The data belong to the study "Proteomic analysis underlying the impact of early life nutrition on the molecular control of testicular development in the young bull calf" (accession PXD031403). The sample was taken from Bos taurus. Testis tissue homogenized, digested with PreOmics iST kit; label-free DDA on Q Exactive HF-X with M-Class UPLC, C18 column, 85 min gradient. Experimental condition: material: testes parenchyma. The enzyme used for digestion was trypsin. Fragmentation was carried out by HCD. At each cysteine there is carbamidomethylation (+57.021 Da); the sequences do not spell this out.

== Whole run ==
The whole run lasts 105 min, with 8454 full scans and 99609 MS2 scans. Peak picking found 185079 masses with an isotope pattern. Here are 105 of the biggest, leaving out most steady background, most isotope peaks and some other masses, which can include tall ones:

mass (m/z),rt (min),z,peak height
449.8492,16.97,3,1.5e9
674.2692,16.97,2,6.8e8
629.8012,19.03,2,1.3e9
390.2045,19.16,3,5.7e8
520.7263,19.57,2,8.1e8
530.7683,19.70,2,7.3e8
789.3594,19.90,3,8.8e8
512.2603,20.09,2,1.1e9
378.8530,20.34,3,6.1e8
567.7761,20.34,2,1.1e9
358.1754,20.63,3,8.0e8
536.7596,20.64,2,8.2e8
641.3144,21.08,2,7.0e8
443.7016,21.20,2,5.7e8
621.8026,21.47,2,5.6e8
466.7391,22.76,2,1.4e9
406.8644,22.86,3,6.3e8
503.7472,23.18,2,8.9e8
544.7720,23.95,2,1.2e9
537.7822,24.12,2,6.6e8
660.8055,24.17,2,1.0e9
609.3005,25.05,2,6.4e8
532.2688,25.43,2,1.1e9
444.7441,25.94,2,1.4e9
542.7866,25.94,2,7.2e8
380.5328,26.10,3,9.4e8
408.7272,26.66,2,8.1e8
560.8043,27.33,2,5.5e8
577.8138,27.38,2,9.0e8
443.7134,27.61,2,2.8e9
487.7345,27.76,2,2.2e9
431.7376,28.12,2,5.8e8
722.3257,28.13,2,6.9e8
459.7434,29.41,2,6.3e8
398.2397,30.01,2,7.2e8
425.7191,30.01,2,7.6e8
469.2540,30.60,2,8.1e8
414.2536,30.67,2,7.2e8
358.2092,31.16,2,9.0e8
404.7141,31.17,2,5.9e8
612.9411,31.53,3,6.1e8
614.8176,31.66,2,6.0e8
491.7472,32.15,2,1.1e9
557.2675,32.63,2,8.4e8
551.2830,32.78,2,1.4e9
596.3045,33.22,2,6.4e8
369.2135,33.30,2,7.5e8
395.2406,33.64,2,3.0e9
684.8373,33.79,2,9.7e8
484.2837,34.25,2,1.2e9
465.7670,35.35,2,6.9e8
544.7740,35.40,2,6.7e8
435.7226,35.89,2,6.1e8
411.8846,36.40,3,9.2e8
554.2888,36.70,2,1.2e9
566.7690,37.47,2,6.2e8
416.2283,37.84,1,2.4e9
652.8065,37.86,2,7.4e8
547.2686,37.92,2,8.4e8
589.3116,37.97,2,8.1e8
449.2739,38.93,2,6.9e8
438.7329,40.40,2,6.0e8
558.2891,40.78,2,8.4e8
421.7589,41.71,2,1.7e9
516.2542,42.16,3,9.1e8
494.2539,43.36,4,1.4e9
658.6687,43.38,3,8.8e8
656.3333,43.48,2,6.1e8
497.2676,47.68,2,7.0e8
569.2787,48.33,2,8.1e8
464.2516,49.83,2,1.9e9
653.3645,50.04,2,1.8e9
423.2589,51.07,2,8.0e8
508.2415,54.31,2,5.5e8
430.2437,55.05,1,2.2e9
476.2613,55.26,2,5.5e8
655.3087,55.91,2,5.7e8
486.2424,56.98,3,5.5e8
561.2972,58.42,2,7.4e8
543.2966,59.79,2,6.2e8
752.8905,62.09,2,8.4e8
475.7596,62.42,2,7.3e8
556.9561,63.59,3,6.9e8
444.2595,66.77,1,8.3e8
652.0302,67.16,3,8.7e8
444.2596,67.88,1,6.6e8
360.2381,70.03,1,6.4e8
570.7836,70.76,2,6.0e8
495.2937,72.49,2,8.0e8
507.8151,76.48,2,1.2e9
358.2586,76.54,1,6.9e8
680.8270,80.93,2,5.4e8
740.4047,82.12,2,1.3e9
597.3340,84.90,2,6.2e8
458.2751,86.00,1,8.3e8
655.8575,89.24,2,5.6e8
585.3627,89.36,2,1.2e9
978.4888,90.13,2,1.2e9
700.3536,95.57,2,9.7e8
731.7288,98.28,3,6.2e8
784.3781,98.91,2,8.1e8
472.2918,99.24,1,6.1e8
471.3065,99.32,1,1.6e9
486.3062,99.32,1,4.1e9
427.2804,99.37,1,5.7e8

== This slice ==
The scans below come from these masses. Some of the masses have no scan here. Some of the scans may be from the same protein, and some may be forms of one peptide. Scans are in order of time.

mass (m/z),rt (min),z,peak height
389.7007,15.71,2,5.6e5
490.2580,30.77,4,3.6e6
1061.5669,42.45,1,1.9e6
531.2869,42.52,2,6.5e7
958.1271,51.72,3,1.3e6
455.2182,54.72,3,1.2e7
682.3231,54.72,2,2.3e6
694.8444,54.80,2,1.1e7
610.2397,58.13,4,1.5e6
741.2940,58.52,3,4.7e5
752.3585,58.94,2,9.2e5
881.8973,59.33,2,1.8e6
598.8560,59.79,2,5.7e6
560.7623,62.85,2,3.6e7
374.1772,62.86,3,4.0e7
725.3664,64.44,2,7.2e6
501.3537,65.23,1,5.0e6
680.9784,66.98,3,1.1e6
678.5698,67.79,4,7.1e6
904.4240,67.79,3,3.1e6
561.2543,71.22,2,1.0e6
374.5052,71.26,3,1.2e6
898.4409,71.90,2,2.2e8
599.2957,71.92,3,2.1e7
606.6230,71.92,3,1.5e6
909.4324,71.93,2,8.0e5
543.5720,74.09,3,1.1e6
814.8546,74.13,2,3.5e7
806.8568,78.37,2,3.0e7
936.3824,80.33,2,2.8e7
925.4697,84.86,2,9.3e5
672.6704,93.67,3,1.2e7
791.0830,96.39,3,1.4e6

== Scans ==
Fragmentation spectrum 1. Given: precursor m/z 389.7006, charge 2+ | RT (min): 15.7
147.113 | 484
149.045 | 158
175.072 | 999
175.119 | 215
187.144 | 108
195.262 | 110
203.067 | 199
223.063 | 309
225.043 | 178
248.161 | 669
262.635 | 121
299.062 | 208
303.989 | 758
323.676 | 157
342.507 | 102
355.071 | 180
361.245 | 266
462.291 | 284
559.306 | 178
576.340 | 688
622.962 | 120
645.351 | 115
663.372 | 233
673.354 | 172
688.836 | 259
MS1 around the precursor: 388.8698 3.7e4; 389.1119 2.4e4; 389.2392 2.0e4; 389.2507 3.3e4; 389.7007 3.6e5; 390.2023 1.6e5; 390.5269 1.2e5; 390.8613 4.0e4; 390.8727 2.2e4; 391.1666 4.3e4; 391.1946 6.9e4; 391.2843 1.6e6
Hits:
1. DSNTLTK [99%]
From: Fibrinogen alpha chain (FGA, P02672)
Fragment ions: y1 = 147.113 | a2 = 175.072 | b2 = 203.067 | y2 = 248.161 | y6-NH3^2 = 323.676 | y3 = 361.245 | y4 = 462.291 | y5-NH3 = 559.306 | y5 = 576.340 | y6-H2O = 645.351 | y6 = 663.372

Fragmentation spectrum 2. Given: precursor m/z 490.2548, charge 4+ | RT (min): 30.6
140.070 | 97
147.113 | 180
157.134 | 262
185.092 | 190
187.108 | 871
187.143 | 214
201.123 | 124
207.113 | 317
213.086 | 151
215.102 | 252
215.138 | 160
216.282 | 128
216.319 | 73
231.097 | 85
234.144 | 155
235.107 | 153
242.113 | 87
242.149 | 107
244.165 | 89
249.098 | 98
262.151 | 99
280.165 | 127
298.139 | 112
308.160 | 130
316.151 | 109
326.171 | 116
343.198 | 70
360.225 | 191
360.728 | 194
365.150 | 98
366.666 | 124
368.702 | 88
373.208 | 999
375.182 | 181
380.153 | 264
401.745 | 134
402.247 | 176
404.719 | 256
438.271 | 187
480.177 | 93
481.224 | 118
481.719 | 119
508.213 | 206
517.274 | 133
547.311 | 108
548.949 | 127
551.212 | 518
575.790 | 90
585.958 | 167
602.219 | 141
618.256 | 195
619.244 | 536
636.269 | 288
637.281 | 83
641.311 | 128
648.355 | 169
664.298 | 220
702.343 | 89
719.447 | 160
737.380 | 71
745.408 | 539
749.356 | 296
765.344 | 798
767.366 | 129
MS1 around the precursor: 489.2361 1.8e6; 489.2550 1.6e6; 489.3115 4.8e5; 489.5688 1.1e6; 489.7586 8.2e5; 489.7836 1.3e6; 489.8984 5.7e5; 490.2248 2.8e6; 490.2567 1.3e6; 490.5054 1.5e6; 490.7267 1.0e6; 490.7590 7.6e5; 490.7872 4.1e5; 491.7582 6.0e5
Hits:
1. ALEHKVDLEDYKNQQK [90%]
From: Fibrinogen alpha chain (FGA, P02672)
Fragment ions: y1 = 147.113 | a2 = 157.134 | y6^2 = 404.719 | y4 = 517.274 | y13^3 = 548.949 | b10^2 = 575.790

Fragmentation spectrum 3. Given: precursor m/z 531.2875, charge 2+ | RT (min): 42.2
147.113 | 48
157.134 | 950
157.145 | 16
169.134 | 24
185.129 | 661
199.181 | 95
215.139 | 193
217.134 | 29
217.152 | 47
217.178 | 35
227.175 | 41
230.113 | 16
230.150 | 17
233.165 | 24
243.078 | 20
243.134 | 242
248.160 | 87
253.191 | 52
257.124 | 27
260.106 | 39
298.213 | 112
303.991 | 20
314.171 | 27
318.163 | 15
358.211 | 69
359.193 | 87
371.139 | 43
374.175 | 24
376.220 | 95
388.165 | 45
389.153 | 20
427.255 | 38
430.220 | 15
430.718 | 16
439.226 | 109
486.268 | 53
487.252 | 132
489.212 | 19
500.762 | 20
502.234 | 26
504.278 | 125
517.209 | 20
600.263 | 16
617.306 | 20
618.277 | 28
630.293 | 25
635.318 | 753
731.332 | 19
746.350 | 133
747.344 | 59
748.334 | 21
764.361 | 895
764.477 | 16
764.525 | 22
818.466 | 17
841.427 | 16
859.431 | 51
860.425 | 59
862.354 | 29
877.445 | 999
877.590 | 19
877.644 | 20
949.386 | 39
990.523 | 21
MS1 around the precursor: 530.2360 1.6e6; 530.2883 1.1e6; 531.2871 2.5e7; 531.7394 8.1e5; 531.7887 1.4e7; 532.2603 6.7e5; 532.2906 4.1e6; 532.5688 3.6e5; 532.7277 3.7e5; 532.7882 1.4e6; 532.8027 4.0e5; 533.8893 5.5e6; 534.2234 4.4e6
Hits:
1. ALLEMQQTK [99%]
From: Fibrinogen alpha chain (FGA, P02672)
Fragment ions: y1 = 147.113 | a2 = 157.134 | b2 = 185.129 | LL-CO internal = 199.181 | LE-CO internal = 215.139 | LL internal = 227.175 | QT internal = 230.113 | y2-H2O = 230.150 | LE internal = 243.134 | y2 = 248.160 | QQ internal = 257.124 | MQ internal = 260.106 | b3 = 298.213 | y5^2 = 318.163 | y3-H2O = 358.211 | y3-NH3 = 359.193 | y6-NH3^2 = 374.175 | y3 = 376.220 | MQQ internal = 388.165 | b4 = 427.255 | y7-H2O^2 = 430.220 | y7^2 = 439.226 | y4-H2O = 486.268 | y4-NH3 = 487.252 | MQQT internal = 489.212 | LEMQ internal = 502.234 | y4 = 504.278 | EMQQ internal = 517.209 | y5-H2O = 617.306 | y5 = 635.318 | y6-H2O = 746.350 | y6 = 764.361 | y7-H2O = 859.431 | y7-NH3 = 860.425 | y7 = 877.445 | y8 = 990.523

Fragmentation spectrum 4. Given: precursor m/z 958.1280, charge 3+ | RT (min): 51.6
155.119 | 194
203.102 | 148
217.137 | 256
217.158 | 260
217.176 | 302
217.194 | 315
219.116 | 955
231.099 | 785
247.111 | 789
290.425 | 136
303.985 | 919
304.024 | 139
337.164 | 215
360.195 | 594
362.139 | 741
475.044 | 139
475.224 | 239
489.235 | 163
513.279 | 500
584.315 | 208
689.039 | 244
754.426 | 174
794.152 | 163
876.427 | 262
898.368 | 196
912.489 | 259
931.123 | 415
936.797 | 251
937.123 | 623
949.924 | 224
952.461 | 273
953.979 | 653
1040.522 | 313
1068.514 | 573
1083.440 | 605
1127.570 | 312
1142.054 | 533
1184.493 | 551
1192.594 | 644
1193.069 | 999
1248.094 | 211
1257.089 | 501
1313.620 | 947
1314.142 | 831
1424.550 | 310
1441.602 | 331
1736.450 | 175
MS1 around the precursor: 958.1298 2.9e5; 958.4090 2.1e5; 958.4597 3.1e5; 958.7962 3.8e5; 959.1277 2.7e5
Hits:
1. M[+15.9949]VLETFGGDGHARGDSVSQGTGLAPGSPR [90%]
From: Fibrinogen alpha chain (FGA, P02672)
Fragment ions: ET-CO internal = 203.102 | a2 = 219.116 | ET internal = 231.099 | b2 = 247.111 | b3 = 360.195 | b4 = 489.235 | y5 = 513.279 | y6 = 584.315 | y8 = 754.426 | y10 = 912.489 | prec-CH4SO^3 = 936.797 | prec-NH3^3 = 952.461 | y20^2 = 953.979 | y23^2 = 1068.514 | y12 = 1127.570 | y24^2 = 1142.054 | y26-H2O^2 = 1248.094 | y26^2 = 1257.089 | y27^2 = 1313.620

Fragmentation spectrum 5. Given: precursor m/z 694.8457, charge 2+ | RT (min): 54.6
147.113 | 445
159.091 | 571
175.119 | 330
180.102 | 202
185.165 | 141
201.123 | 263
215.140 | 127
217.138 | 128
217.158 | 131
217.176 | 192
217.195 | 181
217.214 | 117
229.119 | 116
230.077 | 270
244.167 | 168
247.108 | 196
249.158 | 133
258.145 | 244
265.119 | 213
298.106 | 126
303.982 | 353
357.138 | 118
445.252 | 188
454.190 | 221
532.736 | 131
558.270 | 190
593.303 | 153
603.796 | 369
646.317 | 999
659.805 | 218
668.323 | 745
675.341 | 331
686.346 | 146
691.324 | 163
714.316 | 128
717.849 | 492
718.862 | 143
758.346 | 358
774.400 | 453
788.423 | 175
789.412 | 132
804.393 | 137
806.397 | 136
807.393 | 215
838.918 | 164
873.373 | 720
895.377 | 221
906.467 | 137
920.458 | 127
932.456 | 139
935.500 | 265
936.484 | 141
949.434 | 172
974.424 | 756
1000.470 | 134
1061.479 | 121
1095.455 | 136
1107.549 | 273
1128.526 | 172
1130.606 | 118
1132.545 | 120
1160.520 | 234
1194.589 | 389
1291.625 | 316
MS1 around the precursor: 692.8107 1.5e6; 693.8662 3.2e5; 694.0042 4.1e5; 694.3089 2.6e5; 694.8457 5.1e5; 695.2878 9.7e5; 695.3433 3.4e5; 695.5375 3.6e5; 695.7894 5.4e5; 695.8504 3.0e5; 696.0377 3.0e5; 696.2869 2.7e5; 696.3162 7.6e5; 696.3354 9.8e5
Hits:
1. PPSGDFLTEGGGVR [99%]
From: Fibrinogen alpha chain (FGA, P02672)
Fragment ions: y1 = 175.119 | PSGD internal = 357.138 | y5 = 445.252 | b5 = 454.190 | y13^2 = 646.317 | y7 = 675.341 | y8 = 788.423 | y9 = 935.500 | y11 = 1107.549 | y12 = 1194.589 | y13 = 1291.625

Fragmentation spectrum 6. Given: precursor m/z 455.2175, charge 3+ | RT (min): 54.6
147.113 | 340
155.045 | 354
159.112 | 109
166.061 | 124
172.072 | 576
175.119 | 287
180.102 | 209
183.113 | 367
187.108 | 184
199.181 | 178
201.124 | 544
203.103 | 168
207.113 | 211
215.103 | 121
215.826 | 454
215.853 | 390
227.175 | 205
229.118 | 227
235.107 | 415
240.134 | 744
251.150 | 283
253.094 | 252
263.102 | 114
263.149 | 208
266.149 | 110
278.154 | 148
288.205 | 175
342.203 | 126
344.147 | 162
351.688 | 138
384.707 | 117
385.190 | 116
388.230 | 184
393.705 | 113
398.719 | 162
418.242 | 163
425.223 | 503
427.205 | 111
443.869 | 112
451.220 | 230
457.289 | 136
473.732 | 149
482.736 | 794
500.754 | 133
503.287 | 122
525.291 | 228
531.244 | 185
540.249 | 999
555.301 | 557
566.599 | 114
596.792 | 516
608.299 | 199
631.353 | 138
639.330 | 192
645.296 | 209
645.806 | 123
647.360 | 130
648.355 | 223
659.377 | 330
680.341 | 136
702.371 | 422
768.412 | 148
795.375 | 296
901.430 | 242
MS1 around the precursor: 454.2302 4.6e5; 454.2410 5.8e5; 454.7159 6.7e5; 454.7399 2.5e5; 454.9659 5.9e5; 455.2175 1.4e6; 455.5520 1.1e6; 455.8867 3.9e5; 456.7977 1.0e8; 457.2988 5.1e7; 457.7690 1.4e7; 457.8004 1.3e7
Hits:
1. GNLDDFFHRDK [99%]
From: Fibrinogen alpha chain (FGA, P02672)
Fragment ions: y1 = 147.113 | b2-NH3 = 155.045 | b2 = 172.072 | y4^2 = 278.154 | LDD internal = 344.147 | y5^2 = 351.688 | y3 = 418.242 | y6^2 = 425.223 | y7-H2O^2 = 473.732 | y7^2 = 482.736 | y8-H2O^2 = 531.244 | y8^2 = 540.249 | y4 = 555.301 | y9^2 = 596.792 | y10-NH3^2 = 645.296 | y5 = 702.371

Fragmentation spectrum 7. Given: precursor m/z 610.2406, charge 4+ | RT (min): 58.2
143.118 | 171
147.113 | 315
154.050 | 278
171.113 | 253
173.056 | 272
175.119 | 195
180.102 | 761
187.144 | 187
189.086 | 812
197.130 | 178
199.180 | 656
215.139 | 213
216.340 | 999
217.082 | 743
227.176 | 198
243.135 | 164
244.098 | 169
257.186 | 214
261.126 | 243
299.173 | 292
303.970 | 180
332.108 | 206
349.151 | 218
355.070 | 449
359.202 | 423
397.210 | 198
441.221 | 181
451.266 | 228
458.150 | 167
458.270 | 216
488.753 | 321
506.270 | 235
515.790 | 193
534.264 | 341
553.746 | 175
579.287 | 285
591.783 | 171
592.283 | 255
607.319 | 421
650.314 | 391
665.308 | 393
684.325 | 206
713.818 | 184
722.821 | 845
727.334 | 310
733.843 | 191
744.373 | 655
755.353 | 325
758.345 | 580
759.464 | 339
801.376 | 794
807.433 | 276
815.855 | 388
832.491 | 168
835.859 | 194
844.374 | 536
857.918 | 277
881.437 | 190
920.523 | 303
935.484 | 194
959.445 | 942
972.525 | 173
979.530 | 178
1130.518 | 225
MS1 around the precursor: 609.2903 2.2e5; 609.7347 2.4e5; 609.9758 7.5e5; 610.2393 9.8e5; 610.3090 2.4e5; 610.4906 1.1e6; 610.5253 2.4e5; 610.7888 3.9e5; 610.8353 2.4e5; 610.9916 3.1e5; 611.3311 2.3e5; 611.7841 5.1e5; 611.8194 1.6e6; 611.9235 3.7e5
Hits:
1. SEDGSDCGDADFDWHHTFPSR [99%]
From: Fibrinogen alpha chain (FGA, P02672)
Fragment ions: y1 = 175.119 | a2 = 189.086 | b2 = 217.082 | b3 = 332.108 | y3 = 359.202 | y7^2 = 441.221 | b5-H2O = 458.150 | y4 = 506.270 | y8^2 = 534.264 | y5 = 607.319 | y10^2 = 665.308 | y11-H2O^2 = 713.818 | y11^2 = 722.821 | y6 = 744.373 | y12^2 = 758.345 | y13^2 = 815.855 | y14-NH3^2 = 835.859 | y14^2 = 844.374 | y7 = 881.437

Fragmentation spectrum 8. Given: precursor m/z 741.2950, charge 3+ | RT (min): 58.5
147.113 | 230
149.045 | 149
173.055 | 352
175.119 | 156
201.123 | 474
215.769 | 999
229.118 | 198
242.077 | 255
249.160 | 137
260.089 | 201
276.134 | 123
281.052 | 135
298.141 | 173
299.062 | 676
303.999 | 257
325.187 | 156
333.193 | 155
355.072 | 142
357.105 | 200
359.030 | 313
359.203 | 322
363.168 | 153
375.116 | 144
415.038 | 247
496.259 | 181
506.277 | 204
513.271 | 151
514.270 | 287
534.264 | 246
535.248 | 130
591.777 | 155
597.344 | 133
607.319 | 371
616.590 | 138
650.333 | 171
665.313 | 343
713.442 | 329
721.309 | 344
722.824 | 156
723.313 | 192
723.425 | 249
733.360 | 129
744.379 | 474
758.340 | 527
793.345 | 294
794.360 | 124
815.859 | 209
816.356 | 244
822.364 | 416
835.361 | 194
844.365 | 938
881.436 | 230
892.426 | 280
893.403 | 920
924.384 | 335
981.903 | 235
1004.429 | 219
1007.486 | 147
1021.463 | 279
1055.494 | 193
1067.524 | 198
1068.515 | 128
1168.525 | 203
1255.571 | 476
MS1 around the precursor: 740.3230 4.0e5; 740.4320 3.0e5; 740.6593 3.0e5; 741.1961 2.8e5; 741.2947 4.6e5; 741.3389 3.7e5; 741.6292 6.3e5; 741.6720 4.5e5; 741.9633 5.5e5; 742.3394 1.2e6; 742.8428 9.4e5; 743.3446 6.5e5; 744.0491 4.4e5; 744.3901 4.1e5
Relative to scan 7, the neutral mass is about 216.07 Da lighter. Shared peaks include that scan's y6, y7, y8^2, y10^2, y11^2, y12^2, y13^2 and y14^2.
Hits:
1. DGSDCGDADFDWHHTFPSR [99%]
From: Fibrinogen alpha chain (FGA, P02672)
Fragment ions: b2 = 173.055 | y1 = 175.119 | b3-H2O = 242.077 | b3 = 260.089 | b4-H2O = 357.105 | y3 = 359.203 | b4 = 375.116 | y4 = 506.277 | y8^2 = 534.264 | y9^2 = 591.777 | y5 = 607.319 | y10^2 = 665.313 | y11^2 = 722.824 | y6 = 744.379 | y12^2 = 758.340 | y13^2 = 815.859 | y13^2 iso1 = 816.356 | y14-H2O^2 = 835.361 | y14^2 = 844.365 | y7 = 881.436 | y15^2 = 924.384 | y16^2 = 981.903 | y8 = 1067.524

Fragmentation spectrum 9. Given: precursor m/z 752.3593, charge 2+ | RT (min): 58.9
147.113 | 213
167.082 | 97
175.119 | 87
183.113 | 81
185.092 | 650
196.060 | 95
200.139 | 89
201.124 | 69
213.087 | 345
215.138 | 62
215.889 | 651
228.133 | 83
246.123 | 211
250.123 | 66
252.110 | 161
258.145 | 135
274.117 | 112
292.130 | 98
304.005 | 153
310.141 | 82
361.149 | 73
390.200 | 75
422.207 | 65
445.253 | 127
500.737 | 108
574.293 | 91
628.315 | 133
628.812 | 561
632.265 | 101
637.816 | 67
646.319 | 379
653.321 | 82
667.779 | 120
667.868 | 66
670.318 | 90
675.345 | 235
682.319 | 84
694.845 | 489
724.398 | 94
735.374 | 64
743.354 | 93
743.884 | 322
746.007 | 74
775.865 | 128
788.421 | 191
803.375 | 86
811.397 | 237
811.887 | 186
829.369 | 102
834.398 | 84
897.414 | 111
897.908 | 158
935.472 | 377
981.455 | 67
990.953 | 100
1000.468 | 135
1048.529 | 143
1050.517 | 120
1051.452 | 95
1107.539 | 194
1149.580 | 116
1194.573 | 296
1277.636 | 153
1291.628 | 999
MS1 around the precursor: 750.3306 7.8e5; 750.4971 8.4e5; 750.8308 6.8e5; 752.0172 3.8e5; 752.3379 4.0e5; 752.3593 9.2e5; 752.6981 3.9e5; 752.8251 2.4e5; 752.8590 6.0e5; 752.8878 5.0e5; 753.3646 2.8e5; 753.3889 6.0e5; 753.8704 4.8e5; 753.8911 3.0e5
Compared with scan 5, the neutral mass is about 115.03 Da heavier. Shared peaks include that scan's y1, y5, y7, y8, y11, y12, y13 and y13^2. Shifted by that mass: scan 5's y9 to 1050.517 (y10 here).
Hits:
1. DPPSGDFLTEGGGVR [99%]
From: Fibrinogen alpha chain (FGA, P02672)
Fragment ions: y1 = 175.119 | a2 = 185.092 | b2 = 213.087 | LT internal = 215.138 | b3-H2O = 292.130 | b3 = 310.141 | y5 = 445.253 | y6 = 574.293 | y13^2 = 646.319 | y7 = 675.345 | y14^2 = 694.845 | prec-H2O^2 = 743.354 | y8 = 788.421 | b8 = 829.369 | y10 = 1050.517 | y11 = 1107.539 | y12 = 1194.573 | y13 = 1291.628

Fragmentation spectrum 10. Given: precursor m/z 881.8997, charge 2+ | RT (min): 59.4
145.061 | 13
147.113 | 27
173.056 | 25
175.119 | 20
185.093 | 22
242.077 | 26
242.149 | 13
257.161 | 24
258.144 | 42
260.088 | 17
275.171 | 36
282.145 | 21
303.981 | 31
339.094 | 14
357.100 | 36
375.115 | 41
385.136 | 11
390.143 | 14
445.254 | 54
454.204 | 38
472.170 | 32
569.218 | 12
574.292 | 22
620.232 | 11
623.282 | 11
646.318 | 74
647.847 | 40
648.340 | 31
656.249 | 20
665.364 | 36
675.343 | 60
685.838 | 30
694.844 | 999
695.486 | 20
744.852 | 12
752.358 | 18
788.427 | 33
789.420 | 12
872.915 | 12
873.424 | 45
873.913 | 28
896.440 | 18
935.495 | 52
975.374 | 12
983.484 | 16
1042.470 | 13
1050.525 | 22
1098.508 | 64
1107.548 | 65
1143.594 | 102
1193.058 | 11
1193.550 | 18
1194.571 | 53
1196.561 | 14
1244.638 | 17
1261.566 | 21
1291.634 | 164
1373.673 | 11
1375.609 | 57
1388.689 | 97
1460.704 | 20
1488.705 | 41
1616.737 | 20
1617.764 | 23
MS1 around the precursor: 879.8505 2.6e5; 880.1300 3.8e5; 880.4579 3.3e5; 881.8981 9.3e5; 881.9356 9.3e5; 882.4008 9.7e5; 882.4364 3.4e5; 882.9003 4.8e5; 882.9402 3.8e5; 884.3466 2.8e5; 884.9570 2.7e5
Against scan 9, the neutral mass is about 259.08 Da heavier. Recurring here: scan 9's y7, y8, y10, y11, y12, y13, y13^2 and y14^2. Shifted by that mass: that scan's b2 to 472.170 (b5 here), b3 to 569.218 (b6 here).
Hits:
1. DGSDPPSGDFLTEGGGVR [99%]
From: Fibrinogen alpha chain (FGA, P02672)
Fragment ions: a2 = 145.061 | b2 = 173.056 | y1 = 175.119 | PS internal = 185.093 | b3-H2O = 242.077 | y2-NH3 = 257.161 | b3 = 260.088 | PPS internal = 282.145 | b4-H2O = 357.100 | b4 = 375.115 | y5 = 445.254 | b5 = 472.170 | b6 = 569.218 | y6 = 574.292 | y13^2 = 646.318 | b7 = 656.249 | y7 = 675.343 | y14-H2O^2 = 685.838 | y14^2 = 694.844 | y15^2 = 752.358 | y8 = 788.427 | y9 = 935.495 | b10 = 975.374 | y10 = 1050.525 | y11 = 1107.548 | y12 = 1194.571 | y13 = 1291.634 | y14 = 1388.689

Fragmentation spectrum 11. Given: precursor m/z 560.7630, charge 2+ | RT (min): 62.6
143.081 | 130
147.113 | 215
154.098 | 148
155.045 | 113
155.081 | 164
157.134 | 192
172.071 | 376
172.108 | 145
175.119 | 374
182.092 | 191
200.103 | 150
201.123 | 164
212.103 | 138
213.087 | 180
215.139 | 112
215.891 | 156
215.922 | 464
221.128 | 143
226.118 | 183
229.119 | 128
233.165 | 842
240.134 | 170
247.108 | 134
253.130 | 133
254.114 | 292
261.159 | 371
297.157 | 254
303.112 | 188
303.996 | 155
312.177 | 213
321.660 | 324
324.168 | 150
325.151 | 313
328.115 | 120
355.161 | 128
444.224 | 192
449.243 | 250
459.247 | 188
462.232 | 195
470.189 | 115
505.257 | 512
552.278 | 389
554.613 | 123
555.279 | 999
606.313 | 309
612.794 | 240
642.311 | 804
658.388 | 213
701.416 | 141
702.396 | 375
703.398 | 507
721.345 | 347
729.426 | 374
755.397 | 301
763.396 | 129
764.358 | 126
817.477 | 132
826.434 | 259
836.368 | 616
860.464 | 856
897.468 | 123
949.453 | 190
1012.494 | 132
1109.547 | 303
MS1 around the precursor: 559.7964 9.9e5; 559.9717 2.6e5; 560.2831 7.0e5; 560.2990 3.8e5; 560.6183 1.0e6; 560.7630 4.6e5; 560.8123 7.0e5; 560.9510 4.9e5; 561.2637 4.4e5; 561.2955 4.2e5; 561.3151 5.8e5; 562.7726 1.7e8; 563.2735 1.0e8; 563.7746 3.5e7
Against scan 6, this peptide measures about 243.12 Da lighter. The peaks in common include scan 6's b2. Moved by the same mass: scan 6's y3 to 175.119 (y1 here), y4 to 312.177 (y2 here), y5 to 459.247 (y3 here).
Hits:
1. GNLDDFFHR [99%]
From: Fibrinogen alpha chain (FGA, P02672)
Fragment ions: b2-NH3 = 155.045 | b2 = 172.071 | y1 = 175.119 | y2 = 312.177 | y3 = 459.247 | y4 = 606.313 | y5 = 721.345 | y6 = 836.368 | y7 = 949.453
Looks chimeric with: QAAAIDPDAALHAVCR [z=3] - b2 = 200.103 | y4 = 505.257 | y5 = 642.311 | y6 = 755.397 | y7 = 826.434 | y8 = 897.468 | y9 = 1012.494 | y10 = 1109.547

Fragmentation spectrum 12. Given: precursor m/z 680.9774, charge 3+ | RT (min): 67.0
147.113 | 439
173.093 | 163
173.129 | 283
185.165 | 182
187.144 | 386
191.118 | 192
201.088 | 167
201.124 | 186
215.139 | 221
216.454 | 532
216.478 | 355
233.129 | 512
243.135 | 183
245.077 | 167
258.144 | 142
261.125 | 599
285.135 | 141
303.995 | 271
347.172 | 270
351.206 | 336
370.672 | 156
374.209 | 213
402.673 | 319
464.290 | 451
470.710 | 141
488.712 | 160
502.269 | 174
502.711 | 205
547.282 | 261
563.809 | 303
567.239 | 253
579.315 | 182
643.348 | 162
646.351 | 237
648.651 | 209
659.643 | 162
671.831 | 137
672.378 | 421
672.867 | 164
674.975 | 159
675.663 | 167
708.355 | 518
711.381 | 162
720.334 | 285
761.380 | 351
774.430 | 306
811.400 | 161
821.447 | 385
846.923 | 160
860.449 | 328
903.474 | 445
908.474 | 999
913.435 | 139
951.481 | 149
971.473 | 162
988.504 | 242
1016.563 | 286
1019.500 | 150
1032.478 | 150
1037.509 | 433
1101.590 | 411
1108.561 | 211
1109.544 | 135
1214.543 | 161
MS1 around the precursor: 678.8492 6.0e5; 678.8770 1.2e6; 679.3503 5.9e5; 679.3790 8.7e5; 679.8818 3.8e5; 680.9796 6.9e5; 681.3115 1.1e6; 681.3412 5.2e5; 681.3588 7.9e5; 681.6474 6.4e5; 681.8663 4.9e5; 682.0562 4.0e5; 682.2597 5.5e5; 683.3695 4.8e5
Hits:
1. HFKM[+15.9949]EDEAESLEDLGFK [99%]
From: Fibrinogen alpha chain (FGA, P02672)
Fragment ions: y1 = 147.113 | b2 = 285.135 | y3 = 351.206 | b6^2 = 402.673 | y4 = 464.290 | b8^2 = 502.711 | b9^2 = 567.239 | y5 = 579.315 | prec-CH4SO^3 = 659.643 | prec-H2O^3 = 674.975 | y6 = 708.355 | y7 = 821.447 | y8 = 908.474 | y9-H2O = 1019.500 | y9 = 1037.509 | y10 = 1108.561

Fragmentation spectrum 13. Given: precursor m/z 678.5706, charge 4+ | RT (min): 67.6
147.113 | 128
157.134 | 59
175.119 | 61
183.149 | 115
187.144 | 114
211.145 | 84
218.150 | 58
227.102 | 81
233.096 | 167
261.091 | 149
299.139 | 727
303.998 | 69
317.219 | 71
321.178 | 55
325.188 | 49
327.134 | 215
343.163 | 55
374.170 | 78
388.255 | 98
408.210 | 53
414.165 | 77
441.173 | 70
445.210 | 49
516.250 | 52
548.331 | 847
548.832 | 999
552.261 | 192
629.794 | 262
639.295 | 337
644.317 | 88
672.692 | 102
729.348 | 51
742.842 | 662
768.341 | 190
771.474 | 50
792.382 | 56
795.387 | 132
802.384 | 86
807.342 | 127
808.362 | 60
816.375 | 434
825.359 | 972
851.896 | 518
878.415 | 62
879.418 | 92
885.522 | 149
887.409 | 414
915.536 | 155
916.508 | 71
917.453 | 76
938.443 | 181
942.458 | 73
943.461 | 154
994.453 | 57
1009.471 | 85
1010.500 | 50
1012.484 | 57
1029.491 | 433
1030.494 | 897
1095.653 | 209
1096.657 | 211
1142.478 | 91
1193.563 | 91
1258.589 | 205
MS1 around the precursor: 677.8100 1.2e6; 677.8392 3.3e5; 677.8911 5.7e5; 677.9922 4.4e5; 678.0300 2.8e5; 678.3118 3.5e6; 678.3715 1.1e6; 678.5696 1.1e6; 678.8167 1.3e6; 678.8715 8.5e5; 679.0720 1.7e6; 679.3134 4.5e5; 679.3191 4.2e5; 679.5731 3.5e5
Hits:
1. SSHEFDGRTGLAPEFAALGESGSSSSK [99%]
From: Fibrinogen alpha chain (FGA, P02672)
Fragment ions: y1 = 147.113 | y3 = 321.178 | PEF internal = 374.170 | y4 = 408.210 | b4 = 441.173 | APEF internal = 445.210 | y6 = 552.261 | b12^2 = 629.794 | y7 = 639.295 | b14^2 = 742.842 | y8 = 768.341 | y9-H2O = 807.342 | b15^2 = 816.375 | y9 = 825.359 | b16^2 = 851.896 | b17-H2O^2 = 878.415 | b17^2 = 887.409 | y10 = 938.443 | y11 = 1009.471 | b12 = 1258.589
Looks chimeric with: MEPLNNLQVAVK [z=2] - b2 = 261.091 | y3 = 317.219 | y7 = 771.474 | y8 = 885.522 | y10 = 1095.653

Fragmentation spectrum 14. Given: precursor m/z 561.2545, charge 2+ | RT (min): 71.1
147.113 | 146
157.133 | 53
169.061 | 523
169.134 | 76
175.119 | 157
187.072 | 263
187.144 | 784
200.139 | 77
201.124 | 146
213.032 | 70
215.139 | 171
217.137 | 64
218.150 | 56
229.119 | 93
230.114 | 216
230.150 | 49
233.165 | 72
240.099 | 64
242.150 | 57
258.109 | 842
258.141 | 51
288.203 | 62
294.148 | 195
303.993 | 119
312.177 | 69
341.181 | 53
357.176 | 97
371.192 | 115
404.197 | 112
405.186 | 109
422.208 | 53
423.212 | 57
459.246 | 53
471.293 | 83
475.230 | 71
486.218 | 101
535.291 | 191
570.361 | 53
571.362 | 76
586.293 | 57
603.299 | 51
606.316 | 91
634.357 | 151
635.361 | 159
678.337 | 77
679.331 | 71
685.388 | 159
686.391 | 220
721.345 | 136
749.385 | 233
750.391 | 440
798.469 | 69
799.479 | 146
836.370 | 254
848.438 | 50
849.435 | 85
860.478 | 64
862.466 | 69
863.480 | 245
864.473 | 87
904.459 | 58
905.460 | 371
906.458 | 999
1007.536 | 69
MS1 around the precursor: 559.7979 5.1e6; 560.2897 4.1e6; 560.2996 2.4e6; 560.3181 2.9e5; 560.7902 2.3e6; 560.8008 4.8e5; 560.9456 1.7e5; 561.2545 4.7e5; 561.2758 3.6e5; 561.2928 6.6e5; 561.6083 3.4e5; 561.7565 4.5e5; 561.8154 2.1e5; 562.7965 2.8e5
Against scan 11, this peptide measures about 0.98 Da heavier. The peaks in common include that scan's y1, y2, y3, y4, y5 and y6.
Hits:
1. GN[+0.9840]LDDFFHR [90%]
From: Fibrinogen alpha chain (FGA, P02672)
Fragment ions: y1 = 175.119 | a3 = 258.141 | y2 = 312.177 | y3 = 459.246 | y7^2 = 475.230 | y4 = 606.316 | y5 = 721.345 | y6 = 836.370

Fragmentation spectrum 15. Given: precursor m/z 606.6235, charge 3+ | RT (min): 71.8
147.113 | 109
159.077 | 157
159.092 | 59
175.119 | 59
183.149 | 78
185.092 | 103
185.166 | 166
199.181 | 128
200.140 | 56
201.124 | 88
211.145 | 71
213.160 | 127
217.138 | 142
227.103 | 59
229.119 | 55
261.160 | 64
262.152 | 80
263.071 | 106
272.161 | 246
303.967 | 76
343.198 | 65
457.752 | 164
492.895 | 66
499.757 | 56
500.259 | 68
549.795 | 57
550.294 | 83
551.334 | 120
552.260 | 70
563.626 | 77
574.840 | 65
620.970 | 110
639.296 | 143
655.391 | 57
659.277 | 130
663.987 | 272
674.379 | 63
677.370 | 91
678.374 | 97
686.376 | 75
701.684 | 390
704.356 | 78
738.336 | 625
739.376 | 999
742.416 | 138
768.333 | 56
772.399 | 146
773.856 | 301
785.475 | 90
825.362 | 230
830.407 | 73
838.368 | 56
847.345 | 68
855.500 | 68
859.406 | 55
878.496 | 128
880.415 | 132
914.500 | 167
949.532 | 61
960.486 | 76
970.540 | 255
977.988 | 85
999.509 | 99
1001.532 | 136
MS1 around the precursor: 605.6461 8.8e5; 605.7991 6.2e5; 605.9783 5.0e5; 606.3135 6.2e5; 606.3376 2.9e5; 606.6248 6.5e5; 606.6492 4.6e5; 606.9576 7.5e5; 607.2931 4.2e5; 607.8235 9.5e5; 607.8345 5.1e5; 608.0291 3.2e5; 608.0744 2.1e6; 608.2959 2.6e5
Relative to scan 13, the neutral mass is about 893.40 Da lighter. Recurring here: that scan's y1, y6, y7, y8 and y9.
Hits:
1. TGLAPEFAALGESGSSSSK and a sodium ion in place of a proton (+21.982 Da), position not fixed by the fragments [90%]
From: Fibrinogen alpha chain (FGA, P02672)
Fragment ions: y1 = 147.113 | b2 = 159.077 | b3 = 272.161 | b4 = 343.198 | y6 = 552.260 | y7 = 639.296 | b7 = 738.336 | y8 = 768.333 | y16^2 = 773.856 | y9 = 825.362 | y17^2 = 830.407 | b9 = 880.415

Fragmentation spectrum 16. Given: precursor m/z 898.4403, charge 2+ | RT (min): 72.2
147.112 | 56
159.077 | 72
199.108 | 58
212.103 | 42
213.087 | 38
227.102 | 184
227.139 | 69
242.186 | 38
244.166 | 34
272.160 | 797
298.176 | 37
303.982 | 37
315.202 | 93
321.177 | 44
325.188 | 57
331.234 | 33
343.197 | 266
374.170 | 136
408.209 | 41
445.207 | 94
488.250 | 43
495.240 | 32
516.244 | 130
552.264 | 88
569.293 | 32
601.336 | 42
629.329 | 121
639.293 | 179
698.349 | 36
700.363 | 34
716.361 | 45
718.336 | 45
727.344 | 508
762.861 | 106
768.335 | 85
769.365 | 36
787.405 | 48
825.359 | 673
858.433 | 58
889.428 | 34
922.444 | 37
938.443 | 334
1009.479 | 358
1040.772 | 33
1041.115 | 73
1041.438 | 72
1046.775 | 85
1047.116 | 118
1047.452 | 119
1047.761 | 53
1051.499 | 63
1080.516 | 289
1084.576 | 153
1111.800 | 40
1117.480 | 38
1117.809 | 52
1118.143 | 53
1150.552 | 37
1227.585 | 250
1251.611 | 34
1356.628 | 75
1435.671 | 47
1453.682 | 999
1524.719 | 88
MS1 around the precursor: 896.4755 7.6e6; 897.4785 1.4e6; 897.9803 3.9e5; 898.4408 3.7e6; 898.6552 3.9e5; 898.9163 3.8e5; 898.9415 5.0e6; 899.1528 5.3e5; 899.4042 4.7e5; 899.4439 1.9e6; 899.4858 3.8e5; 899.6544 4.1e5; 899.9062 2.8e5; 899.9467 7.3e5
Relative to scan 15, the neutral mass is about 21.98 Da lighter. Shared peaks include scan 15's b2, b3, b4, y1, y6, y7, y8 and y9. Moved by the same mass, divided by the ion's charge: scan 15's b7 to 716.361, b9 to 858.433, y16^2 to 762.861.
Hits:
1. TGLAPEFAALGESGSSSSK [99%]
From: Fibrinogen alpha chain (FGA, P02672)
Fragment ions: y1 = 147.112 | b2 = 159.077 | PE-CO internal = 199.108 | PE internal = 227.102 | a3 = 244.166 | b3 = 272.160 | a4 = 315.202 | y3 = 321.177 | b4-H2O = 325.188 | b4 = 343.197 | PEF internal = 374.170 | y4 = 408.209 | APEF internal = 445.207 | y5 = 495.240 | PEFAA internal = 516.244 | y6 = 552.264 | b6 = 569.293 | PEFAAL internal = 629.329 | y7 = 639.293 | b7-H2O = 698.349 | b7 = 716.361 | y15-H2O^2 = 718.336 | y15^2 = 727.344 | y16^2 = 762.861 | y8 = 768.335 | b8 = 787.405 | y9 = 825.359 | b9 = 858.433 | prec-H2O^2 = 889.428 | y10 = 938.443 | y11 = 1009.479 | y12 = 1080.516 | y13 = 1227.585 | y14 = 1356.628 | y15-H2O = 1435.671 | y15 = 1453.682 | y16 = 1524.719

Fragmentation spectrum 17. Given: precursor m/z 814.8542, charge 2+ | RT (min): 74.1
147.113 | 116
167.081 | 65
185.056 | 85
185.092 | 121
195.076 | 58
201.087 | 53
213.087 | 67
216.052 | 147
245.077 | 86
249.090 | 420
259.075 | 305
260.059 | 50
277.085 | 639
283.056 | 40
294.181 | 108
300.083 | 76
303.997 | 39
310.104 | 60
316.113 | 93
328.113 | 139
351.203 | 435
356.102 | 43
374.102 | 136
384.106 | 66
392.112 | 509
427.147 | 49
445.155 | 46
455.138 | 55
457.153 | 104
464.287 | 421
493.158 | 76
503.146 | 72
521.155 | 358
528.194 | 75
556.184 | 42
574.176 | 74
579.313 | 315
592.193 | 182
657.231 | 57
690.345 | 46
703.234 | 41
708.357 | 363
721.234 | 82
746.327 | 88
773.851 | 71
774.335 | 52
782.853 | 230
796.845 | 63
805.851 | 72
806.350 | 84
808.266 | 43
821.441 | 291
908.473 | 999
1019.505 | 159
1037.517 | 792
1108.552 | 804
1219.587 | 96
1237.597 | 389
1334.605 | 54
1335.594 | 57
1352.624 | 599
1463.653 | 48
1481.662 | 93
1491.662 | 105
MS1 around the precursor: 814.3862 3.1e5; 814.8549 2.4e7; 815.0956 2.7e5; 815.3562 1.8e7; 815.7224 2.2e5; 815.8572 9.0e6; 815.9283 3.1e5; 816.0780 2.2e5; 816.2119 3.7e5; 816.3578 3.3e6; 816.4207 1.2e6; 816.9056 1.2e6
Against scan 12, this peptide measures about 412.22 Da lighter. The peaks in common include scan 12's y3, y4, y5, y6, y7, y8, y9 and y10.
Hits:
1. M[+15.9949]EDEAESLEDLGFK [99%]
From: Fibrinogen alpha chain (FGA, P02672)
Fragment ions: y1 = 147.113 | EA internal = 201.087 | b2-CH4SO = 213.087 | ED internal = 245.077 | a2 = 249.090 | b2-H2O = 259.075 | b2 = 277.085 | y2 = 294.181 | DEA internal = 316.113 | b3-CH4SO = 328.113 | y3 = 351.203 | b3-H2O = 374.102 | b3 = 392.112 | EDEA internal = 445.155 | b4-CH4SO = 457.153 | y4 = 464.287 | a4 = 493.158 | b4-H2O = 503.146 | b4 = 521.155 | b5-CH4SO = 528.194 | b5-H2O = 574.176 | y5 = 579.313 | b5 = 592.193 | y6-H2O = 690.345 | y6 = 708.357 | b6 = 721.234 | prec-CH4SO^2 = 782.853 | prec-H2O^2 = 805.851 | prec-H2O^2 iso1 = 806.350 | b7 = 808.266 | y7 = 821.441 | y8 = 908.473 | y9-H2O = 1019.505 | y9 = 1037.517 | y10 = 1108.552 | y11-H2O = 1219.587 | y11 = 1237.597 | y12-H2O = 1334.605 | y12-NH3 = 1335.594 | y12 = 1352.624 | y13-H2O = 1463.653 | y13 = 1481.662

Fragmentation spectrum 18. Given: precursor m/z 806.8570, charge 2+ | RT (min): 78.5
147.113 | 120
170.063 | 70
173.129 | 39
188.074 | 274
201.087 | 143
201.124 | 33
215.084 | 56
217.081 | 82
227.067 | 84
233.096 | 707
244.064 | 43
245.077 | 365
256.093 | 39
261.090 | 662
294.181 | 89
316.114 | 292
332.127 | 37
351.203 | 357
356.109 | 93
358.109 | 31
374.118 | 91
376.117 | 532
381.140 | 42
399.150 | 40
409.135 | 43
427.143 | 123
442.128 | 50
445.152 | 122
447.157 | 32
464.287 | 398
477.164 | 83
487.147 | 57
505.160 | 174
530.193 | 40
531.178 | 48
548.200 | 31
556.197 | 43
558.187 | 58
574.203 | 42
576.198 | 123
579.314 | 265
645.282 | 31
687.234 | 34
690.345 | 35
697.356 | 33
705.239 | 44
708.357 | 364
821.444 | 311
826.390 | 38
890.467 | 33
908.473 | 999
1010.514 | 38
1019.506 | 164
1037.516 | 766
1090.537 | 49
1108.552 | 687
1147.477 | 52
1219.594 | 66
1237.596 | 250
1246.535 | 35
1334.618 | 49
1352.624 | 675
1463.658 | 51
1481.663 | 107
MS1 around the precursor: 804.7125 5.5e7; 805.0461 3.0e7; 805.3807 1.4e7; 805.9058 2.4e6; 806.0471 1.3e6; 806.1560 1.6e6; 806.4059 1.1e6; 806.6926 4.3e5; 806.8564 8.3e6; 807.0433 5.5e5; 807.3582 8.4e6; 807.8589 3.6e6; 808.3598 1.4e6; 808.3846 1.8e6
Relative to scan 17, the neutral mass is about 15.99 Da lighter. The peaks in common include that scan's y6, y7, y8, y9, y10, y11, y12 and y13. Moved by the same mass: that scan's b2 to 261.090, b3 to 376.117, b4 to 505.160, b5 to 576.198, b6 to 705.239.
Hits:
1. MEDEAESLEDLGFK [99%]
From: Fibrinogen alpha chain (FGA, P02672)
Fragment ions: y1 = 147.113 | SL-CO internal = 173.129 | EA internal = 201.087 | SL internal = 201.124 | ES internal = 217.081 | ED-H2O internal = 227.067 | a2 = 233.096 | ED internal = 245.077 | b2 = 261.090 | y2 = 294.181 | DEA internal = 316.114 | y3 = 351.203 | EDE-H2O internal = 356.109 | b3-H2O = 358.109 | EDE internal = 374.118 | b3 = 376.117 | y4 = 464.287 | a4 = 477.164 | b4-H2O = 487.147 | b4 = 505.160 | a5 = 548.200 | b5-H2O = 558.187 | b5 = 576.198 | y5 = 579.314 | b6-H2O = 687.234 | y6-H2O = 690.345 | b6 = 705.239 | y6 = 708.357 | y7 = 821.444 | y8-H2O = 890.467 | y8 = 908.473 | y9-H2O = 1019.506 | y9 = 1037.516 | y10-H2O = 1090.537 | y10 = 1108.552 | y11-H2O = 1219.594 | y11 = 1237.596 | y12-H2O = 1334.618 | y12 = 1352.624 | y13-H2O = 1463.658 | y13 = 1481.663

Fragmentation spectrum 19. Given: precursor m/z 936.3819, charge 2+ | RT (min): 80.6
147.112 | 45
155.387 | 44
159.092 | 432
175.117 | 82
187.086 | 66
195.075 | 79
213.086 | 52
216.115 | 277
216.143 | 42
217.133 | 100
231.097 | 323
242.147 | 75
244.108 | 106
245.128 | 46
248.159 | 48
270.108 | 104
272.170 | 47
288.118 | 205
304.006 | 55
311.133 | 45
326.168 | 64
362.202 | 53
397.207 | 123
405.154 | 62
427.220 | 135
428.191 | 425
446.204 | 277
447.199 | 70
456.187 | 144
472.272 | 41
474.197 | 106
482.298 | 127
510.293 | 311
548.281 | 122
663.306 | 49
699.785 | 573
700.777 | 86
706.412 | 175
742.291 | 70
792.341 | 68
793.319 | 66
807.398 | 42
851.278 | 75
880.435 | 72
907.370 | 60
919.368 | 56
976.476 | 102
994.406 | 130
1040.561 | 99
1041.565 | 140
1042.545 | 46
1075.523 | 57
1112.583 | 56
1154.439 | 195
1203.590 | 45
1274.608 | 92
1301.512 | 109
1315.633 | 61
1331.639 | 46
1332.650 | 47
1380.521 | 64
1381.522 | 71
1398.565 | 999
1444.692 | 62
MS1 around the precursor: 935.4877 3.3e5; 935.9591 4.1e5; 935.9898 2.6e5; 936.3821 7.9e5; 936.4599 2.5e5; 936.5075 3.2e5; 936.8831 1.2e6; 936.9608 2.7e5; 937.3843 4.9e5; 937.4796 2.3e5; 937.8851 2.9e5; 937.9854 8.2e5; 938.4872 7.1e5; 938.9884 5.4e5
Hits:
1. ETGWPFCSDEDWNTK [99%]
From: Fibrinogen alpha chain (FGA, P02672)
Fragment ions: y1 = 147.112 | W immonium = 159.092 | b2-H2O = 213.086 | PF-CO internal = 217.133 | b2 = 231.097 | GW internal = 244.108 | PF internal = 245.128 | y2 = 248.159 | b3-H2O = 270.108 | b3 = 288.118 | y3 = 362.202 | a4 = 446.204 | b4-H2O = 456.187 | b4 = 474.197 | y4 = 548.281 | y5 = 663.306 | y11^2 = 699.785 | y6 = 792.341 | y7 = 907.370 | y8 = 994.406 | y9 = 1154.439 | y10 = 1301.512 | y11-NH3 = 1381.522 | y11 = 1398.565

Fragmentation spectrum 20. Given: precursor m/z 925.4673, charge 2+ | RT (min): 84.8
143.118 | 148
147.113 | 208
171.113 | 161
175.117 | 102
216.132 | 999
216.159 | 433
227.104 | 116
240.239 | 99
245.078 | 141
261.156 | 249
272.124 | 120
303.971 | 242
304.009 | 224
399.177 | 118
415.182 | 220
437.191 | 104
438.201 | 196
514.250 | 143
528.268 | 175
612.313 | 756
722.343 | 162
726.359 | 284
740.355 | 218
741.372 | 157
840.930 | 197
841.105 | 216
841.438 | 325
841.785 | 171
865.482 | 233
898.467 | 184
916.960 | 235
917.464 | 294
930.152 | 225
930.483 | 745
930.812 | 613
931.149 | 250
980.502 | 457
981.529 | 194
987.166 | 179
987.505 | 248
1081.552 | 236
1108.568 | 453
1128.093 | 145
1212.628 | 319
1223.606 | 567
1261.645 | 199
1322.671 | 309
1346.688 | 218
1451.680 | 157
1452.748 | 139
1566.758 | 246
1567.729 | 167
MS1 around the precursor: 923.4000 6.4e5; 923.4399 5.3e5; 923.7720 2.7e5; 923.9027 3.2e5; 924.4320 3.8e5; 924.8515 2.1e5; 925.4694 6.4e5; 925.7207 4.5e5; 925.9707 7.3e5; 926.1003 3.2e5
Hits:
1. GLIDEVDQDFTSRINK [99%]
From: Fibrinogen alpha chain (FGA, P02672)
Fragment ions: a2 = 143.118 | y1 = 147.113 | b2 = 171.113 | y2 = 261.156 | b5 = 528.268 | y10^2 = 612.313 | y12^2 = 726.359 | y7 = 865.482 | prec-NH3^2 = 916.960 | prec-NH3^2 iso1 = 917.464 | y9 = 1108.568 | y10 = 1223.606 | y11 = 1322.671 | y13 = 1566.758

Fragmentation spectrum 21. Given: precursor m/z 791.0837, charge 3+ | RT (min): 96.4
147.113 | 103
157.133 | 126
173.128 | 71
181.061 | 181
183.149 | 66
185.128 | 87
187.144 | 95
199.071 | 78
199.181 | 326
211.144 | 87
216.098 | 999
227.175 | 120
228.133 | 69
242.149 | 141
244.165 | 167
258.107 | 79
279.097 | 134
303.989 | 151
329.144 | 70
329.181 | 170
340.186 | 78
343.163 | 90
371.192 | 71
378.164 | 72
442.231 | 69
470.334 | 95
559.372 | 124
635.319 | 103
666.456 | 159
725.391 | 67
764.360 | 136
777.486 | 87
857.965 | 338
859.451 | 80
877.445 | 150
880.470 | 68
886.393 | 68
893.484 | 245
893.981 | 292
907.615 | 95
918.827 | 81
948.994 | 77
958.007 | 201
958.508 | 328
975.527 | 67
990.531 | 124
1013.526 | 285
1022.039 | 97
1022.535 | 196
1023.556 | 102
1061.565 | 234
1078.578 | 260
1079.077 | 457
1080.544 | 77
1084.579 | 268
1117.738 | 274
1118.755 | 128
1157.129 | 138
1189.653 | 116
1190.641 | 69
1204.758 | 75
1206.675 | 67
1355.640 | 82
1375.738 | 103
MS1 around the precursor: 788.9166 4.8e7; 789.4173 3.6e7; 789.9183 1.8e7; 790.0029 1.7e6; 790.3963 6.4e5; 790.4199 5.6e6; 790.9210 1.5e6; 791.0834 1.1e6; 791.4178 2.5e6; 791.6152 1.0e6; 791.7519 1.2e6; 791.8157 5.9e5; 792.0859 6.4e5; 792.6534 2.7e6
Compared with scan 3, this peptide measures about 1309.67 Da heavier. Recurring here: that scan's y1, y5, y6, y7 and y8.
Hits:
1. SQLQEAPLEWKALLEMQQTK [99%]
From: Fibrinogen alpha chain (FGA, P02672)
Fragment ions: y1 = 147.113 | b2-NH3 = 199.071 | b2 = 216.098 | QEA internal = 329.144 | b3 = 329.181 | PLE internal = 340.186 | LQE internal = 371.192 | LQEA internal = 442.231 | y5 = 635.319 | y6 = 764.360 | y14^2 = 857.965 | y7 = 877.445 | y15^2 = 893.484 | y15^2 iso1 = 893.981 | y16-H2O^2 = 948.994 | y16^2 = 958.007 | y16^2 iso1 = 958.508 | y8 = 990.531 | y17-NH3^2 = 1013.526 | y17^2 = 1022.039 | y17^2 iso1 = 1022.535 | y9 = 1061.565 | y18^2 = 1078.578 | y18^2 iso1 = 1079.077 | y10 = 1189.653 | y11 = 1375.738
Looks chimeric with: YDVSPIIQPVPILK [z=2] - b2 = 279.097 | b3 = 378.164 | y4 = 470.334 | y6 = 666.456 | y10 = 1117.738

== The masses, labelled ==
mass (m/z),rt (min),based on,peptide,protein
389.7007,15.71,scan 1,DSNTLTK,FGA
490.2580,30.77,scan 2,ALEHKVDLEDYKNQQK,FGA
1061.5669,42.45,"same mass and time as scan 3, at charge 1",ALLEMQQTK,FGA
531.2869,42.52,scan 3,ALLEMQQTK,FGA
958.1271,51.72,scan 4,M[+15.9949]VLETFGGDGHARGDSVSQGTGLAPGSPR,FGA
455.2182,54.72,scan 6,GNLDDFFHRDK,FGA
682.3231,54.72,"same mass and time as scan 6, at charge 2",GNLDDFFHRDK,FGA
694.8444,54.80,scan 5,PPSGDFLTEGGGVR,FGA
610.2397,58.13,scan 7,SEDGSDCGDADFDWHHTFPSR,FGA
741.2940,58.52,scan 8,DGSDCGDADFDWHHTFPSR,FGA
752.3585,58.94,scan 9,DPPSGDFLTEGGGVR,FGA
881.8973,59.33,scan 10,DGSDPPSGDFLTEGGGVR,FGA
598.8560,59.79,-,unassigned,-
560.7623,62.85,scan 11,GNLDDFFHR,FGA
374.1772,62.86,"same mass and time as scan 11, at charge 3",GNLDDFFHR,FGA
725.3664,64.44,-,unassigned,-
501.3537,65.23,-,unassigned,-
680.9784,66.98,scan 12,HFKM[+15.9949]EDEAESLEDLGFK,FGA
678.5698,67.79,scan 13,SSHEFDGRTGLAPEFAALGESGSSSSK,FGA
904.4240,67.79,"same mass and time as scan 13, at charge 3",SSHEFDGRTGLAPEFAALGESGSSSSK,FGA
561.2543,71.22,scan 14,GN[+0.9840]LDDFFHR,FGA
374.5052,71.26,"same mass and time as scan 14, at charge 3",GN[+0.9840]LDDFFHR,FGA
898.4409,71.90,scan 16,TGLAPEFAALGESGSSSSK,FGA
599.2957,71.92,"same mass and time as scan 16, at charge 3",TGLAPEFAALGESGSSSSK,FGA
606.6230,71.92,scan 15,"TGLAPEFAALGESGSSSSK and a sodium ion in place of a proton (+21.982 Da), position not fixed by the fragments",FGA
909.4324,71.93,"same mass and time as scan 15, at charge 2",TGLAPEFAALGESGSSSSK with a sodium ion in place of a proton (+21.982 Da); the site is not settled,FGA
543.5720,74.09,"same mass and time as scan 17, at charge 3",M[+15.9949]EDEAESLEDLGFK,FGA
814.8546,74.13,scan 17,M[+15.9949]EDEAESLEDLGFK,FGA
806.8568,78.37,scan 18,MEDEAESLEDLGFK,FGA
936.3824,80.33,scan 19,ETGWPFCSDEDWNTK,FGA
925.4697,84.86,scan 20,GLIDEVDQDFTSRINK,FGA
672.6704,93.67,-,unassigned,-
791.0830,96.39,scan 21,SQLQEAPLEWKALLEMQQTK,FGA

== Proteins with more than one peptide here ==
- Scans 1, 2, 3, 4, 5, 6, 7, 8, 9, 10, 11, 12, 13, 14, 15, 16, 17, 18, 19, 20 and 21: 18 peptides of Fibrinogen alpha chain (FGA, P02672). These scans cover residues 21-38, 52-66, 75-90, 104-110, 190-205, 242-290, 479-510, 517-543 and 569-585 of its 615 residues.